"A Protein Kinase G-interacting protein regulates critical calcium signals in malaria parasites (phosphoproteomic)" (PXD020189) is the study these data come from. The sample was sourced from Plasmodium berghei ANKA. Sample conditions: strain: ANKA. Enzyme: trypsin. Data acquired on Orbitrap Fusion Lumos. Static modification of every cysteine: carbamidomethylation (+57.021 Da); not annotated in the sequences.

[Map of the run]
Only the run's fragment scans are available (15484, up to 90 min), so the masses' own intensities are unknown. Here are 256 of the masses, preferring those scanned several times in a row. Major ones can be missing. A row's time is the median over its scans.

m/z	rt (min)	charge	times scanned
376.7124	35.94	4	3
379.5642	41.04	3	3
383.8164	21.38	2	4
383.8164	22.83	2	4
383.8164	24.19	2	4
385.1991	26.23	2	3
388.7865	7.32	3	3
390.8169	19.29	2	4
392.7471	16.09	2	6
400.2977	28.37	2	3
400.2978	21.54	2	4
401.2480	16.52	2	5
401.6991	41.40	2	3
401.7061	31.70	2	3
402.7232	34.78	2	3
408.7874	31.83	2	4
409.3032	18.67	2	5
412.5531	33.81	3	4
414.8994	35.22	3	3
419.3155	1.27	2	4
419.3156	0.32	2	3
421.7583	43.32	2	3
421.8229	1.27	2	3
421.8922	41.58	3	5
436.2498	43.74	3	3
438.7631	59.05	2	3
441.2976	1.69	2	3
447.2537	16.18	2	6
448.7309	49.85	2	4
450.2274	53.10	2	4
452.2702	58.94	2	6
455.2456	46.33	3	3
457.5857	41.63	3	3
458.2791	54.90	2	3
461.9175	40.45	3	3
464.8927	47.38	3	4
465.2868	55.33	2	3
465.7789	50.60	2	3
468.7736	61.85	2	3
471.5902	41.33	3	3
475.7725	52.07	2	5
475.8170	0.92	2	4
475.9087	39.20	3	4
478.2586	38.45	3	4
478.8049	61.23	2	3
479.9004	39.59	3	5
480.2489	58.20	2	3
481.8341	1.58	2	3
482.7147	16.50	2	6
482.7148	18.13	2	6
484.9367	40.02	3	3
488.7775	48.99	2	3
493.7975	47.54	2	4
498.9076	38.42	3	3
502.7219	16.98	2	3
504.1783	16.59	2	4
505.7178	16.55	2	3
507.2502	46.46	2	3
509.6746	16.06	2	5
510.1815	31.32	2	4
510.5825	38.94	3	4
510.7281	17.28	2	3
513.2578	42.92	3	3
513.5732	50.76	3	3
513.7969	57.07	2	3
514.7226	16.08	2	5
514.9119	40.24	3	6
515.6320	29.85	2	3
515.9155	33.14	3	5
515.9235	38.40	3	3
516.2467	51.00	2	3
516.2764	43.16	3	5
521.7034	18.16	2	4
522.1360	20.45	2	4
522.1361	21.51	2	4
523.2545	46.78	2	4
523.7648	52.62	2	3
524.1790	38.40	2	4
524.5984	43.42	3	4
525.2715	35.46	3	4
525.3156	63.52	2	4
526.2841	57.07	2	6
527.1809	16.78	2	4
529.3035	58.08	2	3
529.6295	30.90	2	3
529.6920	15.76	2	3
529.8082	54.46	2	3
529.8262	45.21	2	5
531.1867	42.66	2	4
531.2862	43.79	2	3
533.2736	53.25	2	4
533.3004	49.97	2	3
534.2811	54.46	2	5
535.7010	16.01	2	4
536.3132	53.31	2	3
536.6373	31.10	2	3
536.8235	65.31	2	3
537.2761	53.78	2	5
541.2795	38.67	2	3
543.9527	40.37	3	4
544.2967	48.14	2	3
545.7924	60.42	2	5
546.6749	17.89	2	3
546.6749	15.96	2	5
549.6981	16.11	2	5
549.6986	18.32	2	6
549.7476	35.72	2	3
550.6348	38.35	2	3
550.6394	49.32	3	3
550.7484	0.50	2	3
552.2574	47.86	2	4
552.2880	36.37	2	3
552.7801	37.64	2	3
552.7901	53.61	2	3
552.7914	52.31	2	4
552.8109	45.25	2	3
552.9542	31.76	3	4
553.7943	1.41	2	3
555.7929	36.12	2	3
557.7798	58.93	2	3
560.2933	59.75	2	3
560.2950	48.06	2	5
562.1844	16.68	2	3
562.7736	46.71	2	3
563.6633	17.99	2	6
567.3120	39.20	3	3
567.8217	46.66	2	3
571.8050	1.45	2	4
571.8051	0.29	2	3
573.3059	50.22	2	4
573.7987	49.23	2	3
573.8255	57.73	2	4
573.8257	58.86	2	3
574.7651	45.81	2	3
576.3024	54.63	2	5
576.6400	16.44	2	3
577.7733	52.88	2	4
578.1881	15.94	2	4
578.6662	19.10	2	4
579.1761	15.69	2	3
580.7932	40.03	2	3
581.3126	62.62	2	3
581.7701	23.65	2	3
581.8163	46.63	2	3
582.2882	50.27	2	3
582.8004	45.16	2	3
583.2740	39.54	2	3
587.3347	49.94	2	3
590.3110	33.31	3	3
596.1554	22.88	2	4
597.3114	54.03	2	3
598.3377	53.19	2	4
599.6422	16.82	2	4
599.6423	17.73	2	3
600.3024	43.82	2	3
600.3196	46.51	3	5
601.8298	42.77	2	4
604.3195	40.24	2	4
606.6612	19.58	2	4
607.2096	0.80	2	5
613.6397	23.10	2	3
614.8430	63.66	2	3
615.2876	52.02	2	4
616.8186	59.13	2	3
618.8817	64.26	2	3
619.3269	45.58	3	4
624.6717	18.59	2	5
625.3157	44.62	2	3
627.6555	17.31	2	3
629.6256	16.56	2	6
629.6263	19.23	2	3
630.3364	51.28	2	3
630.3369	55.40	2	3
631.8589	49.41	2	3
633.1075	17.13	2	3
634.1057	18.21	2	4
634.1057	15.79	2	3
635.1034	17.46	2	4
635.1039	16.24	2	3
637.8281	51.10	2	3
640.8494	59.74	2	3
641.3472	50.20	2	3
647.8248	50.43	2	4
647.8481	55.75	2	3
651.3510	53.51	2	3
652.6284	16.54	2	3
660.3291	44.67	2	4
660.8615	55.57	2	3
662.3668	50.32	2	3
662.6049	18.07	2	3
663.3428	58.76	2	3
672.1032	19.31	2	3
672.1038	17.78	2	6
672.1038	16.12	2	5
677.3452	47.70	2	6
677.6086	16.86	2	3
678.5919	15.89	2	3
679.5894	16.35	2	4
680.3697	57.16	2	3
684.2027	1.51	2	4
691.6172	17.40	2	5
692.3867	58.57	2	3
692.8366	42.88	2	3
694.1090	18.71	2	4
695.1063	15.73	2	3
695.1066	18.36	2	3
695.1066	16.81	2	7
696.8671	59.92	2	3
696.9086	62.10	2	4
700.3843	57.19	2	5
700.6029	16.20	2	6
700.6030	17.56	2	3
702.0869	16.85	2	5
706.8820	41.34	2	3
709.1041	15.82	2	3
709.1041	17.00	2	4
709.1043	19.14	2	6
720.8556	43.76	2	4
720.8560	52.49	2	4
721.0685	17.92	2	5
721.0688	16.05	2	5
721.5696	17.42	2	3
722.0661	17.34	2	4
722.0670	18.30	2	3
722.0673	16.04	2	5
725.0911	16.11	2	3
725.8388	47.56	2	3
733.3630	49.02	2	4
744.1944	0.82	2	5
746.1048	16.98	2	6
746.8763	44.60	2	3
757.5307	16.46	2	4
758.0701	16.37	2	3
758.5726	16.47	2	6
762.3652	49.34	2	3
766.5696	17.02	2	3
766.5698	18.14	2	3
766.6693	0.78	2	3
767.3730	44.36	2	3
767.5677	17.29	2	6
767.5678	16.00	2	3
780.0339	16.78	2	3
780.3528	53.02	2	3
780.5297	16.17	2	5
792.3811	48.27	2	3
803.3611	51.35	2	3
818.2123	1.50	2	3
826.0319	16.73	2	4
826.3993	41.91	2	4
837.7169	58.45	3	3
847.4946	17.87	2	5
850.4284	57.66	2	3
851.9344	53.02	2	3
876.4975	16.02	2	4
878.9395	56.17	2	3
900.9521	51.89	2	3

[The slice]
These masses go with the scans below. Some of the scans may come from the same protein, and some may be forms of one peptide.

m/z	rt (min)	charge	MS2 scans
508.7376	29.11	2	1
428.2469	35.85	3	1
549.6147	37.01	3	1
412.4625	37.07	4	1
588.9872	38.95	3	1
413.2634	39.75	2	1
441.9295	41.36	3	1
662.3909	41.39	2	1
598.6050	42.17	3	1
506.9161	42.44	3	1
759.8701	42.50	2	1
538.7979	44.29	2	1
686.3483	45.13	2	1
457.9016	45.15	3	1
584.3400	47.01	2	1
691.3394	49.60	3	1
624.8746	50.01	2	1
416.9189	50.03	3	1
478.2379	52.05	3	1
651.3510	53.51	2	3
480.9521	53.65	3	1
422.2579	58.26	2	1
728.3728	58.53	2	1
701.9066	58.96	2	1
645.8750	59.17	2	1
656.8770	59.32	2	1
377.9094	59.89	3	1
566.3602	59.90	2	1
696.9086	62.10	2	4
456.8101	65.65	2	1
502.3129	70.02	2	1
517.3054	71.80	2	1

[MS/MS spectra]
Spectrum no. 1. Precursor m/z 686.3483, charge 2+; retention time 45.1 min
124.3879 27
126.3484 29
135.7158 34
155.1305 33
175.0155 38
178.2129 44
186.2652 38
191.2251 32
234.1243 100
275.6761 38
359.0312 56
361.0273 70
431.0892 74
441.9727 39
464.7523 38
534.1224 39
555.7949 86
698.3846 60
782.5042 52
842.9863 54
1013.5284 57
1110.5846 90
Peak annotations: 698.3846: y6, 1013.5284: y9, 1110.5846: y10, 555.7949: y10^2, 234.1243: a2
Peptide matches: {"NFPDTVTEAHLK": "very likely"}
Source protein: Polyadenylate-binding protein (PBANKA_1439200, A0A509ASB6)

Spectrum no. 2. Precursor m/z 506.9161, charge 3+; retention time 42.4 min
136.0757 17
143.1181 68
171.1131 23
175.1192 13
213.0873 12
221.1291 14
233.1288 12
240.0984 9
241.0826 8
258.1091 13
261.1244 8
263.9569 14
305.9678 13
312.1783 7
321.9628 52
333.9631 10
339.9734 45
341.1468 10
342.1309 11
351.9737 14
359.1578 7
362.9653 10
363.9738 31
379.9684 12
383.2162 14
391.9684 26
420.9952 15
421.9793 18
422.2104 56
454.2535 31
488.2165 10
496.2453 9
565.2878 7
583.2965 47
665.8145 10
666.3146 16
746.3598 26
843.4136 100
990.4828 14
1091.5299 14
Peak annotations: 175.1192: y1, 312.1783: y2, 383.2162: y3, 454.2535: y4, 583.2965: y5, 746.3598: y6, 843.4136: y7, 422.2104: y7^2, 990.4828: y8, 1091.5299: y9, 171.1131: b2, 565.2878: y5-18, 665.8145: y11-18^2, 143.1181: a2, 233.1288: internal-PY-28, 240.0984: internal-QE-18, 258.1091: internal-QE, 261.1244: internal-PY, 341.1468: internal-QET-18, 359.1578: internal-QET, 136.0757: imm. Y, 666.3146: y11-18^2+i
Peptide matches: {"AVQETFPYEAAHR": "near certain"}
Source protein: Erythrocyte membrane-associated antigen, putative (PBANKA_0801200, A0A509AI48)

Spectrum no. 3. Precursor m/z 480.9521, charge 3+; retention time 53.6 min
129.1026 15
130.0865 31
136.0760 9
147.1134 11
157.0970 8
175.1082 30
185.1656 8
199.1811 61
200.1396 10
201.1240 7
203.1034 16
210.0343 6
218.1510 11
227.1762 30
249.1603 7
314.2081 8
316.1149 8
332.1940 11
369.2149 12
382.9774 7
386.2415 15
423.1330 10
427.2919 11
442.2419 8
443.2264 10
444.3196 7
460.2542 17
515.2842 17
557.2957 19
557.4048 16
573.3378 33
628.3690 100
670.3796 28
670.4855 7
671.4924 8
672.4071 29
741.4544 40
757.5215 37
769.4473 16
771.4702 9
Peak annotations: 147.1134: y1, 218.1510: y2, 332.1940: y3, 460.2542: y4, 573.3378: y5, 672.4071: y6, 771.4702: y7, 386.2415: y7^2, 557.2957: b5, 670.3796: b6, 769.4473: b7, 129.1026: y1-18, 130.0865: y1-17, 200.1396: y2-18, 201.1240: y2-17, 442.2419: y4-18, 443.2264: y4-17, 741.4544: a7, 316.1149: internal-DEA
Peptide matches: {"KIDEALVVLQNAK": "near certain"}
Source protein: Polyadenylate-binding protein (PBANKA_1439200, A0A509ASB6)
Probably co-isolated: TTSIIIIAK, 2+, precursor 480.31. Ions: 203.1034: b2, 444.3196: y4, 557.4048: y5, 670.4855: y6, 757.5215: y7

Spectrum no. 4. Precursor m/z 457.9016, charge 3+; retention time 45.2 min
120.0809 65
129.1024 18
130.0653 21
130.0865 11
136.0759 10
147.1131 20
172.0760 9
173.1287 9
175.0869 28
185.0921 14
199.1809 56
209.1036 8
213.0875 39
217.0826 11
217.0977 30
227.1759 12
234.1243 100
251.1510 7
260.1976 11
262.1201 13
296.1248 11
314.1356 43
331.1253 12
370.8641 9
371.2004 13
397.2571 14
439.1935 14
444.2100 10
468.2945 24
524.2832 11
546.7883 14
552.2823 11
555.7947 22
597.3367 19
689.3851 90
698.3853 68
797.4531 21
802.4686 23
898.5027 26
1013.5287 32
Same neutral mass as scan 1, in a different charge state and at about the same time. Recurring here: that scan's y6, y9 and y10^2.
Peak annotations: 147.1131: y1, 260.1976: y2, 397.2571: y3, 468.2945: y4, 597.3367: y5, 698.3853: y6, 797.4531: y7, 898.5027: y8, 1013.5287: y9, 555.7947: y10^2, 370.8641: y10^3, 262.1201: b2, 129.1024: y1-18, 130.0865: y1-17, 546.7883: y10-18^2, 234.1243: a2, 185.0921: internal-PD-28, 209.1036: internal-AH, 213.0875: internal-PD, 217.0826: internal-DT, 251.1510: internal-HL, 296.1248: internal-PDT-18, 314.1356: internal-PDT, 439.1935: internal-TEAH, 120.0809: imm. F
Peptide matches: {"NFPDTVTEAHLK": "near certain"}
Source protein: Polyadenylate-binding protein (PBANKA_1439200, A0A509ASB6)

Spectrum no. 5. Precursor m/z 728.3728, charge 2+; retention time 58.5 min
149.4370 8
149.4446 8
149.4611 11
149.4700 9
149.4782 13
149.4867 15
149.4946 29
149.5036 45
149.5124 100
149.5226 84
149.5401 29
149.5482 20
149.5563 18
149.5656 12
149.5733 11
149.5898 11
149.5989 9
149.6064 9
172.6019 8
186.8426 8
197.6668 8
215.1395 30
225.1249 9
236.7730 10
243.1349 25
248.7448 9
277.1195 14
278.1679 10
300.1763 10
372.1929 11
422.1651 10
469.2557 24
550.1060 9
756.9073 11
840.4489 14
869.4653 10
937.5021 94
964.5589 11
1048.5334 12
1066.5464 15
Peak annotations: 840.4489: y8, 937.5021: y9, 469.2557: y9^2, 1066.5464: y10, 243.1349: b2, 1048.5334: y10-18, 225.1249: b2-18, 372.1929: b3-18, 215.1395: a2
Peptide matches: {"ELFEPYGTITSAK": "very likely"}
Source protein: Polyadenylate-binding protein (PBANKA_1439200, A0A509ASB6)

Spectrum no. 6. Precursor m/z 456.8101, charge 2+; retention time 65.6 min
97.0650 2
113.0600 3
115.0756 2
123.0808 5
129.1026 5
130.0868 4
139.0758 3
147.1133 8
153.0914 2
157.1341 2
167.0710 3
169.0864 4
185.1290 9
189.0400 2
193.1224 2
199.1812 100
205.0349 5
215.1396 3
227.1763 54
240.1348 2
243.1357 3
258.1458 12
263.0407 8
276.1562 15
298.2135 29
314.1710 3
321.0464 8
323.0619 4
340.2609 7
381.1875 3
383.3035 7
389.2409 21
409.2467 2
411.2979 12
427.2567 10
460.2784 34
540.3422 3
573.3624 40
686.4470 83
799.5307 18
Peak annotations: 147.1133: y1, 276.1562: y2, 389.2409: y3, 460.2784: y4, 573.3624: y5, 686.4470: y6, 799.5307: y7, 227.1763: b2, 340.2609: b3, 129.1026: y1-18, 130.0868: y1-17, 258.1458: y2-18, 199.1812: a2, 157.1341: internal-LA-28, 185.1290: internal-LA, 215.1396: internal-LE-28, 243.1357: internal-LE, 298.2135: internal-ILA, 314.1710: internal-ALE, 411.2979: internal-LILA, 427.2567: internal-LALE
Peptide matches: {"LLILALEK": "near certain"}
Source protein: Pre-mRNA-processing-splicing factor 8, putative (PBANKA_1003100, A0A509AMF6)

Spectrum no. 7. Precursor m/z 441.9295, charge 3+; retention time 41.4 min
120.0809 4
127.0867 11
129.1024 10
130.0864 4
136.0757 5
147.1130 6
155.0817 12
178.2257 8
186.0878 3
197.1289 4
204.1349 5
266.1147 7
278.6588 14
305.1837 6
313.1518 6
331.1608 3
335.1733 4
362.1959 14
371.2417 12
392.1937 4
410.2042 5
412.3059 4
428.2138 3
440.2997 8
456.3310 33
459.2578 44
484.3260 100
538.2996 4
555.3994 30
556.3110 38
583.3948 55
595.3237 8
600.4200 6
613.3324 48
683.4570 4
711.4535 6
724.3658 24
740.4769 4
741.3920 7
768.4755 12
Peak annotations: 147.1130: y1, 204.1349: y2, 305.1837: y3, 459.2578: y5, 556.3110: y6, 278.6588: y6^2, 613.3324: y7, 741.3920: y8, 371.2417: b3, 484.3260: b4, 583.3948: b5, 711.4535: b6, 768.4755: b7, 129.1024: y1-18, 130.0864: y1-17, 538.2996: y6-18, 595.3237: y7-18, 724.3658: y8-17, 362.1959: y8-18^2, 127.0867: b2-17^2, 456.3310: a4, 555.3994: a5, 683.4570: a6, 740.4769: a7, 155.0817: internal-GP, 186.0878: internal-QG, 313.1518: internal-PGTG, 410.2042: internal-PPGTG
Peptide matches: {"RLTLVQGPPGTGK": "near certain"}
Source protein: Erythrocyte membrane-associated antigen, putative (PBANKA_0801200, A0A509AI48)

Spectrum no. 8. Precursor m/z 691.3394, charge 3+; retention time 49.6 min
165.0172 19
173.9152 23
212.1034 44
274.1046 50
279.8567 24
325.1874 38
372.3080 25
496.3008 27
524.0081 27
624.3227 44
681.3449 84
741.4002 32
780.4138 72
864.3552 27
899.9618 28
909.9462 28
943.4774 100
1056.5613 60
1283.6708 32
Peak annotations: 624.3227: y5, 681.3449: y6, 780.4138: y7, 943.4774: y8, 1056.5613: y9, 741.4002: y13^2, 899.9618: y16^2, 274.1046: b3, 212.1034: internal-PN, 325.1874: internal-PNI
Peptide matches: {"SGESTETPNILYVGPHQSR": "very likely"}
Source protein: Polyadenylate-binding protein (PBANKA_1439200, A0A509ASB6)

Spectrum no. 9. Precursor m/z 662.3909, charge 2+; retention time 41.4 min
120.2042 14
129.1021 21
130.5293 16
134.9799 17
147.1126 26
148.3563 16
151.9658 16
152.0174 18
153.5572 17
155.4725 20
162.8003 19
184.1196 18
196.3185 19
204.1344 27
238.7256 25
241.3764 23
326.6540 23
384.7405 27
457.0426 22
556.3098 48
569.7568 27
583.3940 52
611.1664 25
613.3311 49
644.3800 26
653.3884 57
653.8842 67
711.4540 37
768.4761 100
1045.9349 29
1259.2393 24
The same neutral mass as scan 7, at another charge and at about the same time. Shared peaks include scan 7's b5, b6, b7, y1, y2, y6 and y7.
Peak annotations: 147.1126: y1, 204.1344: y2, 556.3098: y6, 613.3311: y7, 583.3940: b5, 711.4540: b6, 768.4761: b7, 384.7405: b7^2, 129.1021: y1-18, 653.3884: prec-18^2, 653.8842: prec-17^2
Peptide matches: {"RLTLVQGPPGTGK": "very likely"}
Source protein: Erythrocyte membrane-associated antigen, putative (PBANKA_0801200, A0A509AI48)

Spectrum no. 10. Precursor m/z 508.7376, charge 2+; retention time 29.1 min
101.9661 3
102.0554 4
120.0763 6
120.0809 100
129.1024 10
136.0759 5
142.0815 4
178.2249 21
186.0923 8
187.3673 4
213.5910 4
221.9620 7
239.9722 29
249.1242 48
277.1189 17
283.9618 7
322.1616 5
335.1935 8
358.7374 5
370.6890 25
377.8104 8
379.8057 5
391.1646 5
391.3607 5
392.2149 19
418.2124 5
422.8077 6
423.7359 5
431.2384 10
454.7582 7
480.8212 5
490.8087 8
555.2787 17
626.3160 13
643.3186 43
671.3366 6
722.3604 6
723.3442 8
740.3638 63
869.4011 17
Peak annotations: 335.1935: y3, 392.2149: y4, 555.2787: y5, 626.3160: y6, 740.3638: y7, 869.4011: y8, 277.1189: b2, 391.1646: b3, 129.1024: y1-18, 249.1242: a2, 102.0554: imm. E, 120.0809: imm. F, 136.0759: imm. Y
Peptide matches: {"FENAYGTSK": "near certain"}
Source protein: Erythrocyte membrane-associated antigen, putative (PBANKA_0801200, A0A509AI48)

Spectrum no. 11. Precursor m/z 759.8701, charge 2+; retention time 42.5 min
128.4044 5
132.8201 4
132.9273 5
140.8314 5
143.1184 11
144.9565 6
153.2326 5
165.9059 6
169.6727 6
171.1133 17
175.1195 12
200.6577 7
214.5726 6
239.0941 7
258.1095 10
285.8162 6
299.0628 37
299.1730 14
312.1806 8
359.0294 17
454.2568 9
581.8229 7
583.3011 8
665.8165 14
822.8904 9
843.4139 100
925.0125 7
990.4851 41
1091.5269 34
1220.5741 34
The same neutral mass as scan 2, at another charge and at about the same time. Shared peaks include that scan's b2, y1, y2, y4, y5, y7, y8 and y9.
Peak annotations: 175.1195: y1, 312.1806: y2, 454.2568: y4, 583.3011: y5, 843.4139: y7, 990.4851: y8, 1091.5269: y9, 1220.5741: y10, 171.1133: b2, 299.1730: b3, 665.8165: y11-18^2, 143.1184: a2, 258.1095: internal-QE
Peptide matches: {"AVQETFPYEAAHR": "near certain"}
Source protein: Erythrocyte membrane-associated antigen, putative (PBANKA_0801200, A0A509AI48)

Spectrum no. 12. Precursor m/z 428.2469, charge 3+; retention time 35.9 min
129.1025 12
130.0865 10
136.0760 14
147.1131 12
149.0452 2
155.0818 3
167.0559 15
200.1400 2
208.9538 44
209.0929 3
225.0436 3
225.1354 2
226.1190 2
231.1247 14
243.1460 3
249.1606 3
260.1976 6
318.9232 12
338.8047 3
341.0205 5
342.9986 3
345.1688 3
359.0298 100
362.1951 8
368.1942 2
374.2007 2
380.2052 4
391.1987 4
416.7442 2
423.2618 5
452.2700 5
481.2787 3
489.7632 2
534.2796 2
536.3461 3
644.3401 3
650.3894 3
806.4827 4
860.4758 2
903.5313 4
Peak annotations: 147.1131: y1, 260.1976: y2, 423.2618: y3, 536.3461: y4, 650.3894: y5, 806.4827: y7, 903.5313: y8, 452.2700: y8^2, 243.1460: b2, 380.2052: b3, 534.2796: b5, 374.2007: b7^2, 860.4758: b8, 129.1025: y1-18, 130.0865: y1-17, 225.1354: b2-18, 226.1190: b2-17, 362.1951: b3-18, 368.1942: internal-PGVN, 391.1987: internal-NLY, 481.2787: internal-PGVNL, 644.3401: internal-PGVNLY, 136.0760: imm. Y
Peptide matches: {"NKHPGVNLYIK": "near certain"}
Source protein: Polyadenylate-binding protein (PBANKA_1439200, A0A509ASB6)

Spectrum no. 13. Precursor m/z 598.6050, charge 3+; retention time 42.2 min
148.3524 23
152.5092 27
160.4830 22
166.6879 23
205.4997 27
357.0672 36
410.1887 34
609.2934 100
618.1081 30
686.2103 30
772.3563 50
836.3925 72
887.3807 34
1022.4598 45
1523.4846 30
Peak annotations: 609.2934: y5, 772.3563: y6, 887.3807: y7, 836.3925: b7, 1022.4598: b9, 410.1887: b7-17^2
Peptide matches: {"LNEHLDNADYSLM[+15.9949]DK": "very likely"}
Source protein: Erythrocyte membrane-associated antigen, putative (PBANKA_0801200, A0A509AI48)

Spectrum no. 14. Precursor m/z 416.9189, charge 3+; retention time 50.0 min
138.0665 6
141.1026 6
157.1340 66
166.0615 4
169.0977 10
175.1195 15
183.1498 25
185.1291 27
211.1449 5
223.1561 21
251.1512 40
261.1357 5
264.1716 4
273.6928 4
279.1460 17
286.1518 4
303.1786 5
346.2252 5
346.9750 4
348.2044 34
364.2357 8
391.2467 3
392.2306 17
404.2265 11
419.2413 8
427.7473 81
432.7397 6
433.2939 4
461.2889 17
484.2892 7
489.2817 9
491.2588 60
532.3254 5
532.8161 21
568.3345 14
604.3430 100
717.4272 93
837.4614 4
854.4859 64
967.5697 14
Peak annotations: 175.1195: y1, 303.1786: y2, 404.2265: y3, 491.2588: y4, 604.3430: y5, 717.4272: y6, 854.4859: y7, 427.7473: y7^2, 967.5697: y8, 484.2892: y8^2, 532.8161: y9^2, 568.3345: y10^2, 185.1291: b2, 532.3254: b5, 286.1518: y2-17, 837.4614: y7-17, 264.1716: b3-18, 157.1340: a2, 141.1026: internal-AP-28, 169.0977: internal-AP, 183.1498: internal-PI-28, 211.1449: internal-PI, 223.1561: internal-IH-28, 251.1512: internal-IH, 348.2044: internal-PIH, 364.2357: internal-IHL, 419.2413: internal-APIH, 461.2889: internal-PIHL
Peptide matches: {"IAPIHLLSTQR": "near certain"}
Source protein: Erythrocyte membrane-associated antigen, putative (PBANKA_0801200, A0A509AI48)

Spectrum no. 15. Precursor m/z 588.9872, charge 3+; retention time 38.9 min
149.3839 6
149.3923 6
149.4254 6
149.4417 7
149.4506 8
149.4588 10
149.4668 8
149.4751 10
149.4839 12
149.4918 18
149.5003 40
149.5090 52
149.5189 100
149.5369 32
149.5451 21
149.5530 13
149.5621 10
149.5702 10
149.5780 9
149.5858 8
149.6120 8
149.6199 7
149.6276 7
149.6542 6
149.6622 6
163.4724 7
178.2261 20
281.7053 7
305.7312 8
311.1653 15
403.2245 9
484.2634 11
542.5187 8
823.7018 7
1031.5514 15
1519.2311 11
Peak annotations: 1031.5514: y9, 484.2634: b4, 311.1653: b5^2, 403.2245: b7^2
Peptide matches: {"RNNVHIASLTQNEIR": "very likely"}
Source protein: Pre-mRNA-processing-splicing factor 8, putative (PBANKA_1003100, A0A509AMF6)

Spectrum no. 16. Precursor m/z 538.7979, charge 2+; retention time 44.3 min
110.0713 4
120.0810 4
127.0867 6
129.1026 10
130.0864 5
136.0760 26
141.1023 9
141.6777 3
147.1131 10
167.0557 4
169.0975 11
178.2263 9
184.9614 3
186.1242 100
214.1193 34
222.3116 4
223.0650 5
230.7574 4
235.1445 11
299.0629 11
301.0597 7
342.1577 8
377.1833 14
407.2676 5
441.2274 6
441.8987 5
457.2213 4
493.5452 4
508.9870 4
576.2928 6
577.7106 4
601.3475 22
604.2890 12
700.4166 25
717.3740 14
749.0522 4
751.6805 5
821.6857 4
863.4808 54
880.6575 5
Peak annotations: 147.1131: y1, 407.2676: y3, 601.3475: y5, 700.4166: y6, 863.4808: y7, 214.1193: b2, 377.1833: b3, 129.1026: y1-18, 130.0864: y1-17, 186.1242: a2, 342.1577: internal-GHF, 441.2274: internal-VGHF, 457.2213: internal-YVGH, 110.0713: imm. H, 120.0810: imm. F, 136.0760: imm. Y
Peptide matches: {"NVYVGHFIK": "near certain"}
Source protein: Polyadenylate-binding protein (PBANKA_1439200, A0A509ASB6)

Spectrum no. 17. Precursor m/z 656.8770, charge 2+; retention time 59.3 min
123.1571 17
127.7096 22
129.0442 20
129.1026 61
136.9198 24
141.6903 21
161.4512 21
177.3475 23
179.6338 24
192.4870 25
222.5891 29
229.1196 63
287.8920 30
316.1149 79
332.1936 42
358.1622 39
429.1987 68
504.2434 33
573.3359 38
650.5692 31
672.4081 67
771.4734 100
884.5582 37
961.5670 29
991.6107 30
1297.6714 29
Compared with scan 3, this peptide measures about 128.10 Da lighter. Recurring here: scan 3's y3, y5, y6 and y7. Shifted by that mass: scan 3's b5 to 429.1987 (b4 here).
Peak annotations: 332.1936: y3, 573.3359: y5, 672.4081: y6, 771.4734: y7, 884.5582: y8, 229.1196: b2, 358.1622: b3, 429.1987: b4, 129.1026: y1-18, 316.1149: internal-DEA
Peptide matches: {"IDEALVVLQNAK": "near certain"}
Source protein: Polyadenylate-binding protein (PBANKA_1439200, A0A509ASB6)

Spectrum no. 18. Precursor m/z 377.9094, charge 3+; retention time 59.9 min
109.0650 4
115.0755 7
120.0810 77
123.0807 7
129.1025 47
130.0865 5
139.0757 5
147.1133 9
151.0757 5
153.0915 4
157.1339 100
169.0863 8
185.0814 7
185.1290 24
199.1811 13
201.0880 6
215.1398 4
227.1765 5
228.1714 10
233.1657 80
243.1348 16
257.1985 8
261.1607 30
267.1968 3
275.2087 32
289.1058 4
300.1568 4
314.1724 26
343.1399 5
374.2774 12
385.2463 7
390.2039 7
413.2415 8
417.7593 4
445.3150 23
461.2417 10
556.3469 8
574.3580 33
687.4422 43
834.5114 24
Peak annotations: 147.1133: y1, 275.2087: y2, 374.2774: y3, 445.3150: y4, 574.3580: y5, 687.4422: y6, 834.5114: y7, 417.7593: y7^2, 185.1290: b2, 129.1025: y1-18, 130.0865: y1-17, 257.1985: y2-18, 556.3469: y5-18, 157.1339: a2, 199.1811: internal-LL-28, 201.0880: internal-EA, 215.1398: internal-LE-28, 227.1765: internal-LL, 228.1714: internal-VK, 233.1657: internal-LF-28, 243.1348: internal-LE, 261.1607: internal-LF, 300.1568: internal-EAV, 314.1724: internal-LEA, 390.2039: internal-FLE, 413.2415: internal-LEAV, 461.2417: internal-FLEA, 120.0810: imm. F
Peptide matches: {"ALLFLEAVKK": "near certain"}
Source protein: Erythrocyte membrane-associated antigen, putative (PBANKA_0801200, A0A509AI48)

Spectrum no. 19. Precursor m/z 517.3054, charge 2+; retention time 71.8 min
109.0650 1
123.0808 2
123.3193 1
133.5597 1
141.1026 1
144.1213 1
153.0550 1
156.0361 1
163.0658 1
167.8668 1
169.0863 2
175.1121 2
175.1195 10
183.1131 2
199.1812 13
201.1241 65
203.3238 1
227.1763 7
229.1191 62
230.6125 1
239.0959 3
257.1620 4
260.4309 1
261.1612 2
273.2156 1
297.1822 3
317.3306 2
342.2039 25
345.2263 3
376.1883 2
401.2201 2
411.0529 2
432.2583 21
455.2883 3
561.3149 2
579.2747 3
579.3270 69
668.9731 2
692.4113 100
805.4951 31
Peak annotations: 175.1195: y1, 345.2263: y3, 432.2583: y4, 579.3270: y5, 692.4113: y6, 805.4951: y7, 229.1191: b2, 342.2039: b3, 455.2883: b4, 257.1620: y2-17, 561.3149: y5-18, 201.1241: a2, 199.1812: internal-LI-28, 227.1763: internal-LI, 261.1612: internal-LF
Peptide matches: {"DLILFSAVR": "near certain"}
Source protein: Erythrocyte membrane-associated antigen, putative (PBANKA_0801200, A0A509AI48)

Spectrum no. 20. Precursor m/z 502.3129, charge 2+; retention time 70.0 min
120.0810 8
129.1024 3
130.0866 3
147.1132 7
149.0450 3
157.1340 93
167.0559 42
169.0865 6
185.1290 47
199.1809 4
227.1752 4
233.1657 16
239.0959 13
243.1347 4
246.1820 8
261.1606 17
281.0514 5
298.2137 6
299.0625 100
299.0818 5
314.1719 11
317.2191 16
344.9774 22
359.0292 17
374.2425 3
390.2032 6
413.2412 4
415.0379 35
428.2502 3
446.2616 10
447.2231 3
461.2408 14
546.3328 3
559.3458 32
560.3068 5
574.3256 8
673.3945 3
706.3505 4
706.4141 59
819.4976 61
Compared with scan 18, this peptide measures about 128.10 Da lighter. Recurring here: scan 18's b2 and y1. Shifted by that mass: scan 18's y3 to 246.1820 (y2 here), y4 to 317.2191 (y3 here), y5 to 446.2616 (y4 here), y6 to 559.3458 (y5 here), y7 to 706.4141 (y6 here).
Peak annotations: 147.1132: y1, 246.1820: y2, 317.2191: y3, 446.2616: y4, 559.3458: y5, 706.4141: y6, 819.4976: y7, 185.1290: b2, 298.2137: b3, 129.1024: y1-18, 130.0866: y1-17, 428.2502: y4-18, 157.1340: a2, 199.1809: internal-LL-28, 227.1752: internal-LL, 233.1657: internal-LF-28, 243.1347: internal-LE, 261.1606: internal-LF, 314.1719: internal-LEA, 374.2425: internal-LLF, 390.2032: internal-FLE, 413.2412: internal-LEAV, 461.2408: internal-FLEA, 120.0810: imm. F
Peptide matches: {"ALLFLEAVK": "near certain"}
Source protein: Erythrocyte membrane-associated antigen, putative (PBANKA_0801200, A0A509AI48)

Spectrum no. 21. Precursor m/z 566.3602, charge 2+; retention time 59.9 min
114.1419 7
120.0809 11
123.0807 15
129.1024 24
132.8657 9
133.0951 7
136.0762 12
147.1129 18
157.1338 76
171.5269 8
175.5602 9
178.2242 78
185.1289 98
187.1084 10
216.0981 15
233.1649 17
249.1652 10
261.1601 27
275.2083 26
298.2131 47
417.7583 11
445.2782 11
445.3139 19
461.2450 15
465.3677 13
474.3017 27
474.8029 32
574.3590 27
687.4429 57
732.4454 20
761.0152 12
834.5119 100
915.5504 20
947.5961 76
Same neutral mass as scan 18, at another charge and at about the same time. Shared peaks include scan 18's b2, y1, y2, y4, y5, y6, y7 and y7^2.
Peak annotations: 147.1129: y1, 275.2083: y2, 445.3139: y4, 574.3590: y5, 687.4429: y6, 834.5119: y7, 417.7583: y7^2, 947.5961: y8, 474.3017: y8^2, 185.1289: b2, 298.2131: b3, 445.2782: b4, 129.1024: y1-18, 157.1338: a2, 233.1649: internal-LF-28, 261.1601: internal-LF, 120.0809: imm. F, 474.8029: y8^2+i
Peptide matches: {"ALLFLEAVKK": "near certain"}
Source protein: Erythrocyte membrane-associated antigen, putative (PBANKA_0801200, A0A509AI48)

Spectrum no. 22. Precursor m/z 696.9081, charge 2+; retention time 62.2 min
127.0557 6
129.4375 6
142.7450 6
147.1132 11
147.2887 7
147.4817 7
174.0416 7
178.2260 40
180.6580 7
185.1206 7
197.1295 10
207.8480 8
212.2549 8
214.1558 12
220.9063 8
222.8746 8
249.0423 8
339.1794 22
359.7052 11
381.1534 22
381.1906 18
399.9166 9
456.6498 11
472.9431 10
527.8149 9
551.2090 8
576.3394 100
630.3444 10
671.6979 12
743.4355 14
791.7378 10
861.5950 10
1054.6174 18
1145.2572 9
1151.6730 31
Peak annotations: 147.1132: y1, 630.3444: y6, 743.4355: y7, 1054.6174: y10, 527.8149: y10^2, 1151.6730: y11, 576.3394: y11^2, 214.1558: a2
Peptide matches: {"QLPPTIISPDAIK": "very likely"}
Source protein: Erythrocyte membrane-associated antigen, putative (PBANKA_0801200, A0A509AI48)

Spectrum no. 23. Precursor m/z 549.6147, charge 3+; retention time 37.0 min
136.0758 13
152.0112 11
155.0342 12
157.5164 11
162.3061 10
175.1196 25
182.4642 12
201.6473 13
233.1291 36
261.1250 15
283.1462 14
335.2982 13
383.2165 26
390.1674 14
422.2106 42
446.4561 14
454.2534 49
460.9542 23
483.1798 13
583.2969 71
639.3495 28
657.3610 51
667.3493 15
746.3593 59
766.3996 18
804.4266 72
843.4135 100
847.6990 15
Against scan 2, this peptide measures about 128.10 Da heavier. Shared peaks include scan 2's y1, y3, y4, y5, y6, y7 and y7^2.
Peak annotations: 175.1196: y1, 383.2165: y3, 454.2534: y4, 583.2969: y5, 746.3593: y6, 843.4135: y7, 422.2106: y7^2, 657.3610: b6, 804.4266: b7, 283.1462: y5-18^2, 639.3495: b6-18, 233.1291: internal-PY-28, 261.1250: internal-PY, 390.1674: internal-PYE, 136.0758: imm. Y
Peptide matches: {"KAVQETFPYEAAHR": "near certain"}
Source protein: Erythrocyte membrane-associated antigen, putative (PBANKA_0801200, A0A509AI48)

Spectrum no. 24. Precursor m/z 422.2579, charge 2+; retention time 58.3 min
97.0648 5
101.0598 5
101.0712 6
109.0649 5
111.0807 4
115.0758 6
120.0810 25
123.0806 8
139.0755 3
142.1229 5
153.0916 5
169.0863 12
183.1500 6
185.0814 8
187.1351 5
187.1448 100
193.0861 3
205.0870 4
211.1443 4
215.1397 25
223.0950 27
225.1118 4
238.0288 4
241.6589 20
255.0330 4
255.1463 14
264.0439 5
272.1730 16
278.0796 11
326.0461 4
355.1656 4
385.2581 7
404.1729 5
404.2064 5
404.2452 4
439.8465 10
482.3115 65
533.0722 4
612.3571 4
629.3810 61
Peak annotations: 272.1730: y2, 385.2581: y3, 482.3115: y4, 241.6589: y4^2, 629.3810: y5, 215.1397: b2, 255.1463: y2-17, 612.3571: y5-17, 187.1448: a2, 183.1500: internal-PL-28, 211.1443: internal-PL, 120.0810: imm. F
Peptide matches: {"TIFPLPR": "very likely"}
Source protein: DNA ligase (PBANKA_1402600, A0A509APZ1)

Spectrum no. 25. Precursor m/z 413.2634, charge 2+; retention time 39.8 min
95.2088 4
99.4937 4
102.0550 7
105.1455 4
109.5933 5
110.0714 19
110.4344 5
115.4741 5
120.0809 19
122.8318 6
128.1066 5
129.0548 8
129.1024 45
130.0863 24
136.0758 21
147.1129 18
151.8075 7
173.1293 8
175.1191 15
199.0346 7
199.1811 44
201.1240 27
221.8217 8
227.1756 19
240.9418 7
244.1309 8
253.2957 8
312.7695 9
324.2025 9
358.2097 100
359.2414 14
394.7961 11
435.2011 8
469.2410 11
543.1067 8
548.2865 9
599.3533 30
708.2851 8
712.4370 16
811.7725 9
Peak annotations: 147.1129: y1, 358.2097: y3, 599.3533: y5, 712.4370: y6, 227.1756: b2, 129.1024: y1-18, 130.0863: y1-17, 244.1309: y2-17, 469.2410: y4-17, 199.1811: a2
Peptide matches: {"ILLQPNK": "likely"}
Source protein: Pre-mRNA-processing-splicing factor 8, putative (PBANKA_1003100, A0A509AMF6), if the peptide is right

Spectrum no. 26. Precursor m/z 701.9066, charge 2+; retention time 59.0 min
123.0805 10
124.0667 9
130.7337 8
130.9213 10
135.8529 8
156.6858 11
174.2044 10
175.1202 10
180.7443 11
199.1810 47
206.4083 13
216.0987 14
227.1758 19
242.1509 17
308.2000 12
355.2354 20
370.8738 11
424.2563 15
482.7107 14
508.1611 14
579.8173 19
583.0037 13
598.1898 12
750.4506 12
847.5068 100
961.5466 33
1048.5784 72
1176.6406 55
Peak annotations: 175.1202: y1, 750.4506: y6, 847.5068: y7, 424.2563: y7^2, 961.5466: y8, 1048.5784: y9, 1176.6406: y10, 227.1758: b2, 355.2354: b3, 579.8173: y10-18^2, 199.1810: a2, 216.0987: internal-QS, 242.1509: internal-IQ
Peptide matches: {"IIQSNPSLYVLR": "near certain"}
Source protein: Pre-mRNA-processing-splicing factor 8, putative (PBANKA_1003100, A0A509AMF6)

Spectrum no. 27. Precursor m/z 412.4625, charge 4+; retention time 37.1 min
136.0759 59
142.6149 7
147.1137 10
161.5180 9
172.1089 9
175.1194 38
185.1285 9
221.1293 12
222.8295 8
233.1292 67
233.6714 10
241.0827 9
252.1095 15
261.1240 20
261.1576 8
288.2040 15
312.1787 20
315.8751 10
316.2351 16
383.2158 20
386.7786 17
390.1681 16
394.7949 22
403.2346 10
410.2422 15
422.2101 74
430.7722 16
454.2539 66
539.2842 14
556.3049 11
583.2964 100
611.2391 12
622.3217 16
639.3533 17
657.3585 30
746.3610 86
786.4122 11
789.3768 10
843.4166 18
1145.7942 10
Same neutral mass as scan 23, at another charge and at about the same time. Recurring here: that scan's b6, y1, y3, y4, y5, y6, y7 and y7^2.
Peak annotations: 175.1194: y1, 312.1787: y2, 383.2158: y3, 454.2539: y4, 583.2964: y5, 746.3610: y6, 843.4166: y7, 422.2101: y7^2, 556.3049: b5, 657.3585: b6, 410.2422: b4-17, 539.2842: b5-17, 639.3533: b6-18, 786.4122: b7-18, 233.1292: internal-PY-28, 261.1240: internal-PY, 390.1681: internal-PYE, 136.0759: imm. Y
Peptide matches: {"KAVQETFPYEAAHR": "near certain"}
Source protein: Erythrocyte membrane-associated antigen, putative (PBANKA_0801200, A0A509AI48)

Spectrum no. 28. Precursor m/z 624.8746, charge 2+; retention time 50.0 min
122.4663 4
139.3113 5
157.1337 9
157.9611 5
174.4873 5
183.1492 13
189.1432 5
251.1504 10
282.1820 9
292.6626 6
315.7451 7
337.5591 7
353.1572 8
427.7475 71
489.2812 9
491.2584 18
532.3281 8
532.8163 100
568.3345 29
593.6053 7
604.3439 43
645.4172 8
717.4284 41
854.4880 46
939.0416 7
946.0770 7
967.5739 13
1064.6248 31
The same neutral mass as scan 14, at another charge and at about the same time. Recurring here: scan 14's y4, y5, y6, y7, y7^2, y8, y9^2 and y10^2.
Peak annotations: 491.2584: y4, 604.3439: y5, 717.4284: y6, 854.4880: y7, 427.7475: y7^2, 967.5739: y8, 1064.6248: y9, 532.8163: y9^2, 568.3345: y10^2, 282.1820: b3, 532.3281: b5, 645.4172: b6, 157.1337: a2, 251.1504: internal-IH
Peptide matches: {"IAPIHLLSTQR": "near certain"}
Source protein: Erythrocyte membrane-associated antigen, putative (PBANKA_0801200, A0A509AI48)

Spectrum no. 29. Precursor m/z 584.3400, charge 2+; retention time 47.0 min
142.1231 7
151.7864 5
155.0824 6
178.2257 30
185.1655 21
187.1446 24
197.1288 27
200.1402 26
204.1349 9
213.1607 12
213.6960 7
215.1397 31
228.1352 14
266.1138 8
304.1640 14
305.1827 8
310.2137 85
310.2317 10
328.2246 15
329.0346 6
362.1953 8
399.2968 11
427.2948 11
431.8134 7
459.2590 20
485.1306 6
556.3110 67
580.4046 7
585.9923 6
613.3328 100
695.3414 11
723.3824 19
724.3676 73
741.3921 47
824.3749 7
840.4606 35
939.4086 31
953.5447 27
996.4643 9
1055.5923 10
Compared with scan 7, this peptide measures about 156.10 Da lighter. The peaks in common include that scan's y2, y3, y5, y6, y7 and y8. Moved by the same mass: scan 7's b3 to 215.1397 (b2 here), b4 to 328.2246 (b3 here), b5 to 427.2948 (b4 here).
Peak annotations: 204.1349: y2, 305.1827: y3, 459.2590: y5, 556.3110: y6, 613.3328: y7, 741.3921: y8, 840.4606: y9, 953.5447: y10, 215.1397: b2, 328.2246: b3, 427.2948: b4, 723.3824: y8-18, 724.3676: y8-17, 362.1953: y8-18^2, 197.1288: b2-18, 310.2137: b3-18, 187.1446: a2, 399.2968: a4, 155.0824: internal-GP, 185.1655: internal-LV-28, 200.1402: internal-VQ-28, 213.1607: internal-LV, 228.1352: internal-VQ
Peptide matches: {"LTLVQGPPGTGK": "near certain"}
Source protein: Erythrocyte membrane-associated antigen, putative (PBANKA_0801200, A0A509AI48)

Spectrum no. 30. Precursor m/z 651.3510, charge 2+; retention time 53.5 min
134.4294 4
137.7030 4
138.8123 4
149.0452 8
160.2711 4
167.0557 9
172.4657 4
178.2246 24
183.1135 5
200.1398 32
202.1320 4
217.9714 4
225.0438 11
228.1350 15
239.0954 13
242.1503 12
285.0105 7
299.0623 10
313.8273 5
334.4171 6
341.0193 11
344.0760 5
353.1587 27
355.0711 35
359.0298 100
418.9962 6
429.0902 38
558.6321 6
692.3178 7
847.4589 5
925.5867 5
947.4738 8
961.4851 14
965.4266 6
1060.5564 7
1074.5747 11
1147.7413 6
Peak annotations: no ion series assigned
Peptide matches: unknown

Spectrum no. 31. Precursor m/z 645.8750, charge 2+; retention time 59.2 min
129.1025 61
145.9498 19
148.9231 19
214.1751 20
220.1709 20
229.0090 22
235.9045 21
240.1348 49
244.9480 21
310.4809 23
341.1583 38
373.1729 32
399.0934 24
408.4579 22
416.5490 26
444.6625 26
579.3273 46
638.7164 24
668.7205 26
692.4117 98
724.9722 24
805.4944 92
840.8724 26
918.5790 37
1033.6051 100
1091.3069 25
Relative to scan 19, this peptide measures about 257.14 Da heavier. The peaks in common include scan 19's y5, y6 and y7.
Peak annotations: 579.3273: y5, 692.4117: y6, 805.4944: y7, 918.5790: y8, 1033.6051: y9, 373.1729: b3, 240.1348: b2-18
Peptide matches: {"EKDLILFSAVR": "near certain"}
Source protein: Erythrocyte membrane-associated antigen, putative (PBANKA_0801200, A0A509AI48)

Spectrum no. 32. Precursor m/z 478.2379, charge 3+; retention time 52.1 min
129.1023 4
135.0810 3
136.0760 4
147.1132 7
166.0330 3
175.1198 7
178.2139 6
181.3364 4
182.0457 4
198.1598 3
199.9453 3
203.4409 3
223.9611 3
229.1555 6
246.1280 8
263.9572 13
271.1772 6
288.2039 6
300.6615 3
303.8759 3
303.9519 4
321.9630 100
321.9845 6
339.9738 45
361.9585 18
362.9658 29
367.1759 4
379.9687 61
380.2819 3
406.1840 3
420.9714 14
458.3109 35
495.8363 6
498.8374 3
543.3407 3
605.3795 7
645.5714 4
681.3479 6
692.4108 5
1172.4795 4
Peak annotations: 175.1198: y1, 288.2039: y2, 458.3109: y4, 605.3795: y5, 692.4108: y6, 271.1772: y2-17
Peptide matches: {"DM[+15.9949]NHINSFGIIR": "very likely"}
Source protein: Pre-mRNA-processing-splicing factor 8, putative (PBANKA_1003100, A0A509AMF6)

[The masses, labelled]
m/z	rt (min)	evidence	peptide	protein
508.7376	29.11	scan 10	FENAYGTSK	Erythrocyte membrane-associated antigen, putative (A0A509AI48)
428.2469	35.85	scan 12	NKHPGVNLYIK	Polyadenylate-binding protein (A0A509ASB6)
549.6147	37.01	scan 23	KAVQETFPYEAAHR	Erythrocyte membrane-associated antigen, putative (A0A509AI48)
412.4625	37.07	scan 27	KAVQETFPYEAAHR	Erythrocyte membrane-associated antigen, putative (A0A509AI48)
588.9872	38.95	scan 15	RNNVHIASLTQNEIR	Pre-mRNA-processing-splicing factor 8, putative (A0A509AMF6)
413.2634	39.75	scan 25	ILLQPNK (uncertain)	Pre-mRNA-processing-splicing factor 8, putative (A0A509AMF6), if the peptide is right
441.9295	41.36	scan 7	RLTLVQGPPGTGK	Erythrocyte membrane-associated antigen, putative (A0A509AI48)
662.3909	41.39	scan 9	RLTLVQGPPGTGK	Erythrocyte membrane-associated antigen, putative (A0A509AI48)
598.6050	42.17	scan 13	LNEHLDNADYSLM[+15.9949]DK	Erythrocyte membrane-associated antigen, putative (A0A509AI48)
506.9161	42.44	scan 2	AVQETFPYEAAHR	Erythrocyte membrane-associated antigen, putative (A0A509AI48)
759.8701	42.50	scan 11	AVQETFPYEAAHR	Erythrocyte membrane-associated antigen, putative (A0A509AI48)
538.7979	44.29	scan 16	NVYVGHFIK	Polyadenylate-binding protein (A0A509ASB6)
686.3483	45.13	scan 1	NFPDTVTEAHLK	Polyadenylate-binding protein (A0A509ASB6)
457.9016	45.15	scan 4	NFPDTVTEAHLK	Polyadenylate-binding protein (A0A509ASB6)
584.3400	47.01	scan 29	LTLVQGPPGTGK	Erythrocyte membrane-associated antigen, putative (A0A509AI48)
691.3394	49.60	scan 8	SGESTETPNILYVGPHQSR	Polyadenylate-binding protein (A0A509ASB6)
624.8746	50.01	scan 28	IAPIHLLSTQR	Erythrocyte membrane-associated antigen, putative (A0A509AI48)
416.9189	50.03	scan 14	IAPIHLLSTQR	Erythrocyte membrane-associated antigen, putative (A0A509AI48)
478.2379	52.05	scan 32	DM[+15.9949]NHINSFGIIR	Pre-mRNA-processing-splicing factor 8, putative (A0A509AMF6)
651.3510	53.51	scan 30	not assigned	-
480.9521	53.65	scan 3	KIDEALVVLQNAK	Polyadenylate-binding protein (A0A509ASB6)
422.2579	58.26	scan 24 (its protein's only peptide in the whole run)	TIFPLPR	DNA ligase (A0A509APZ1) (rests on one peptide)
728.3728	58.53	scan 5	ELFEPYGTITSAK	Polyadenylate-binding protein (A0A509ASB6)
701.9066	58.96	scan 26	IIQSNPSLYVLR	Pre-mRNA-processing-splicing factor 8, putative (A0A509AMF6)
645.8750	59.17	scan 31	EKDLILFSAVR	Erythrocyte membrane-associated antigen, putative (A0A509AI48)
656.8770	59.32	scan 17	IDEALVVLQNAK	Polyadenylate-binding protein (A0A509ASB6)
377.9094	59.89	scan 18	ALLFLEAVKK	Erythrocyte membrane-associated antigen, putative (A0A509AI48)
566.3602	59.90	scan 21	ALLFLEAVKK	Erythrocyte membrane-associated antigen, putative (A0A509AI48)
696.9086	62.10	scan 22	QLPPTIISPDAIK	Erythrocyte membrane-associated antigen, putative (A0A509AI48)
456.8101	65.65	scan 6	LLILALEK	Pre-mRNA-processing-splicing factor 8, putative (A0A509AMF6)
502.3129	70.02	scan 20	ALLFLEAVK	Erythrocyte membrane-associated antigen, putative (A0A509AI48)
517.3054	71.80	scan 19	DLILFSAVR	Erythrocyte membrane-associated antigen, putative (A0A509AI48)

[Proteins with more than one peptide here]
- Scans 1, 3, 4, 5, 8, 12, 16 and 17: 7 peptides of Polyadenylate-binding protein (PBANKA_1439200, A0A509ASB6). These scans cover residues 173-181, 199-210, 364-382, 402-412, 425-437 and 822-834 of its 834 residues.
- Scans 2, 7, 9, 10, 11, 13, 14, 18, 19, 20, 21, 22, 23, 27, 28, 29 and 31: 12 peptides of Erythrocyte membrane-associated antigen, putative (PBANKA_0801200, A0A509AI48). These scans cover residues 1548-1560, 1646-1655, 1711-1723, 1739-1749, 1807-1815, 1857-1870, 1883-1893 and 1955-1969 of its 2037 residues.
- Scans 6, 15, 26 and 32: 4 peptides of Pre-mRNA-processing-splicing factor 8, putative (PBANKA_1003100, A0A509AMF6). These scans cover residues 1336-1343, 1519-1530, 2287-2298 and 2548-2562 of its 2949 residues. Scan 25 may belong here too.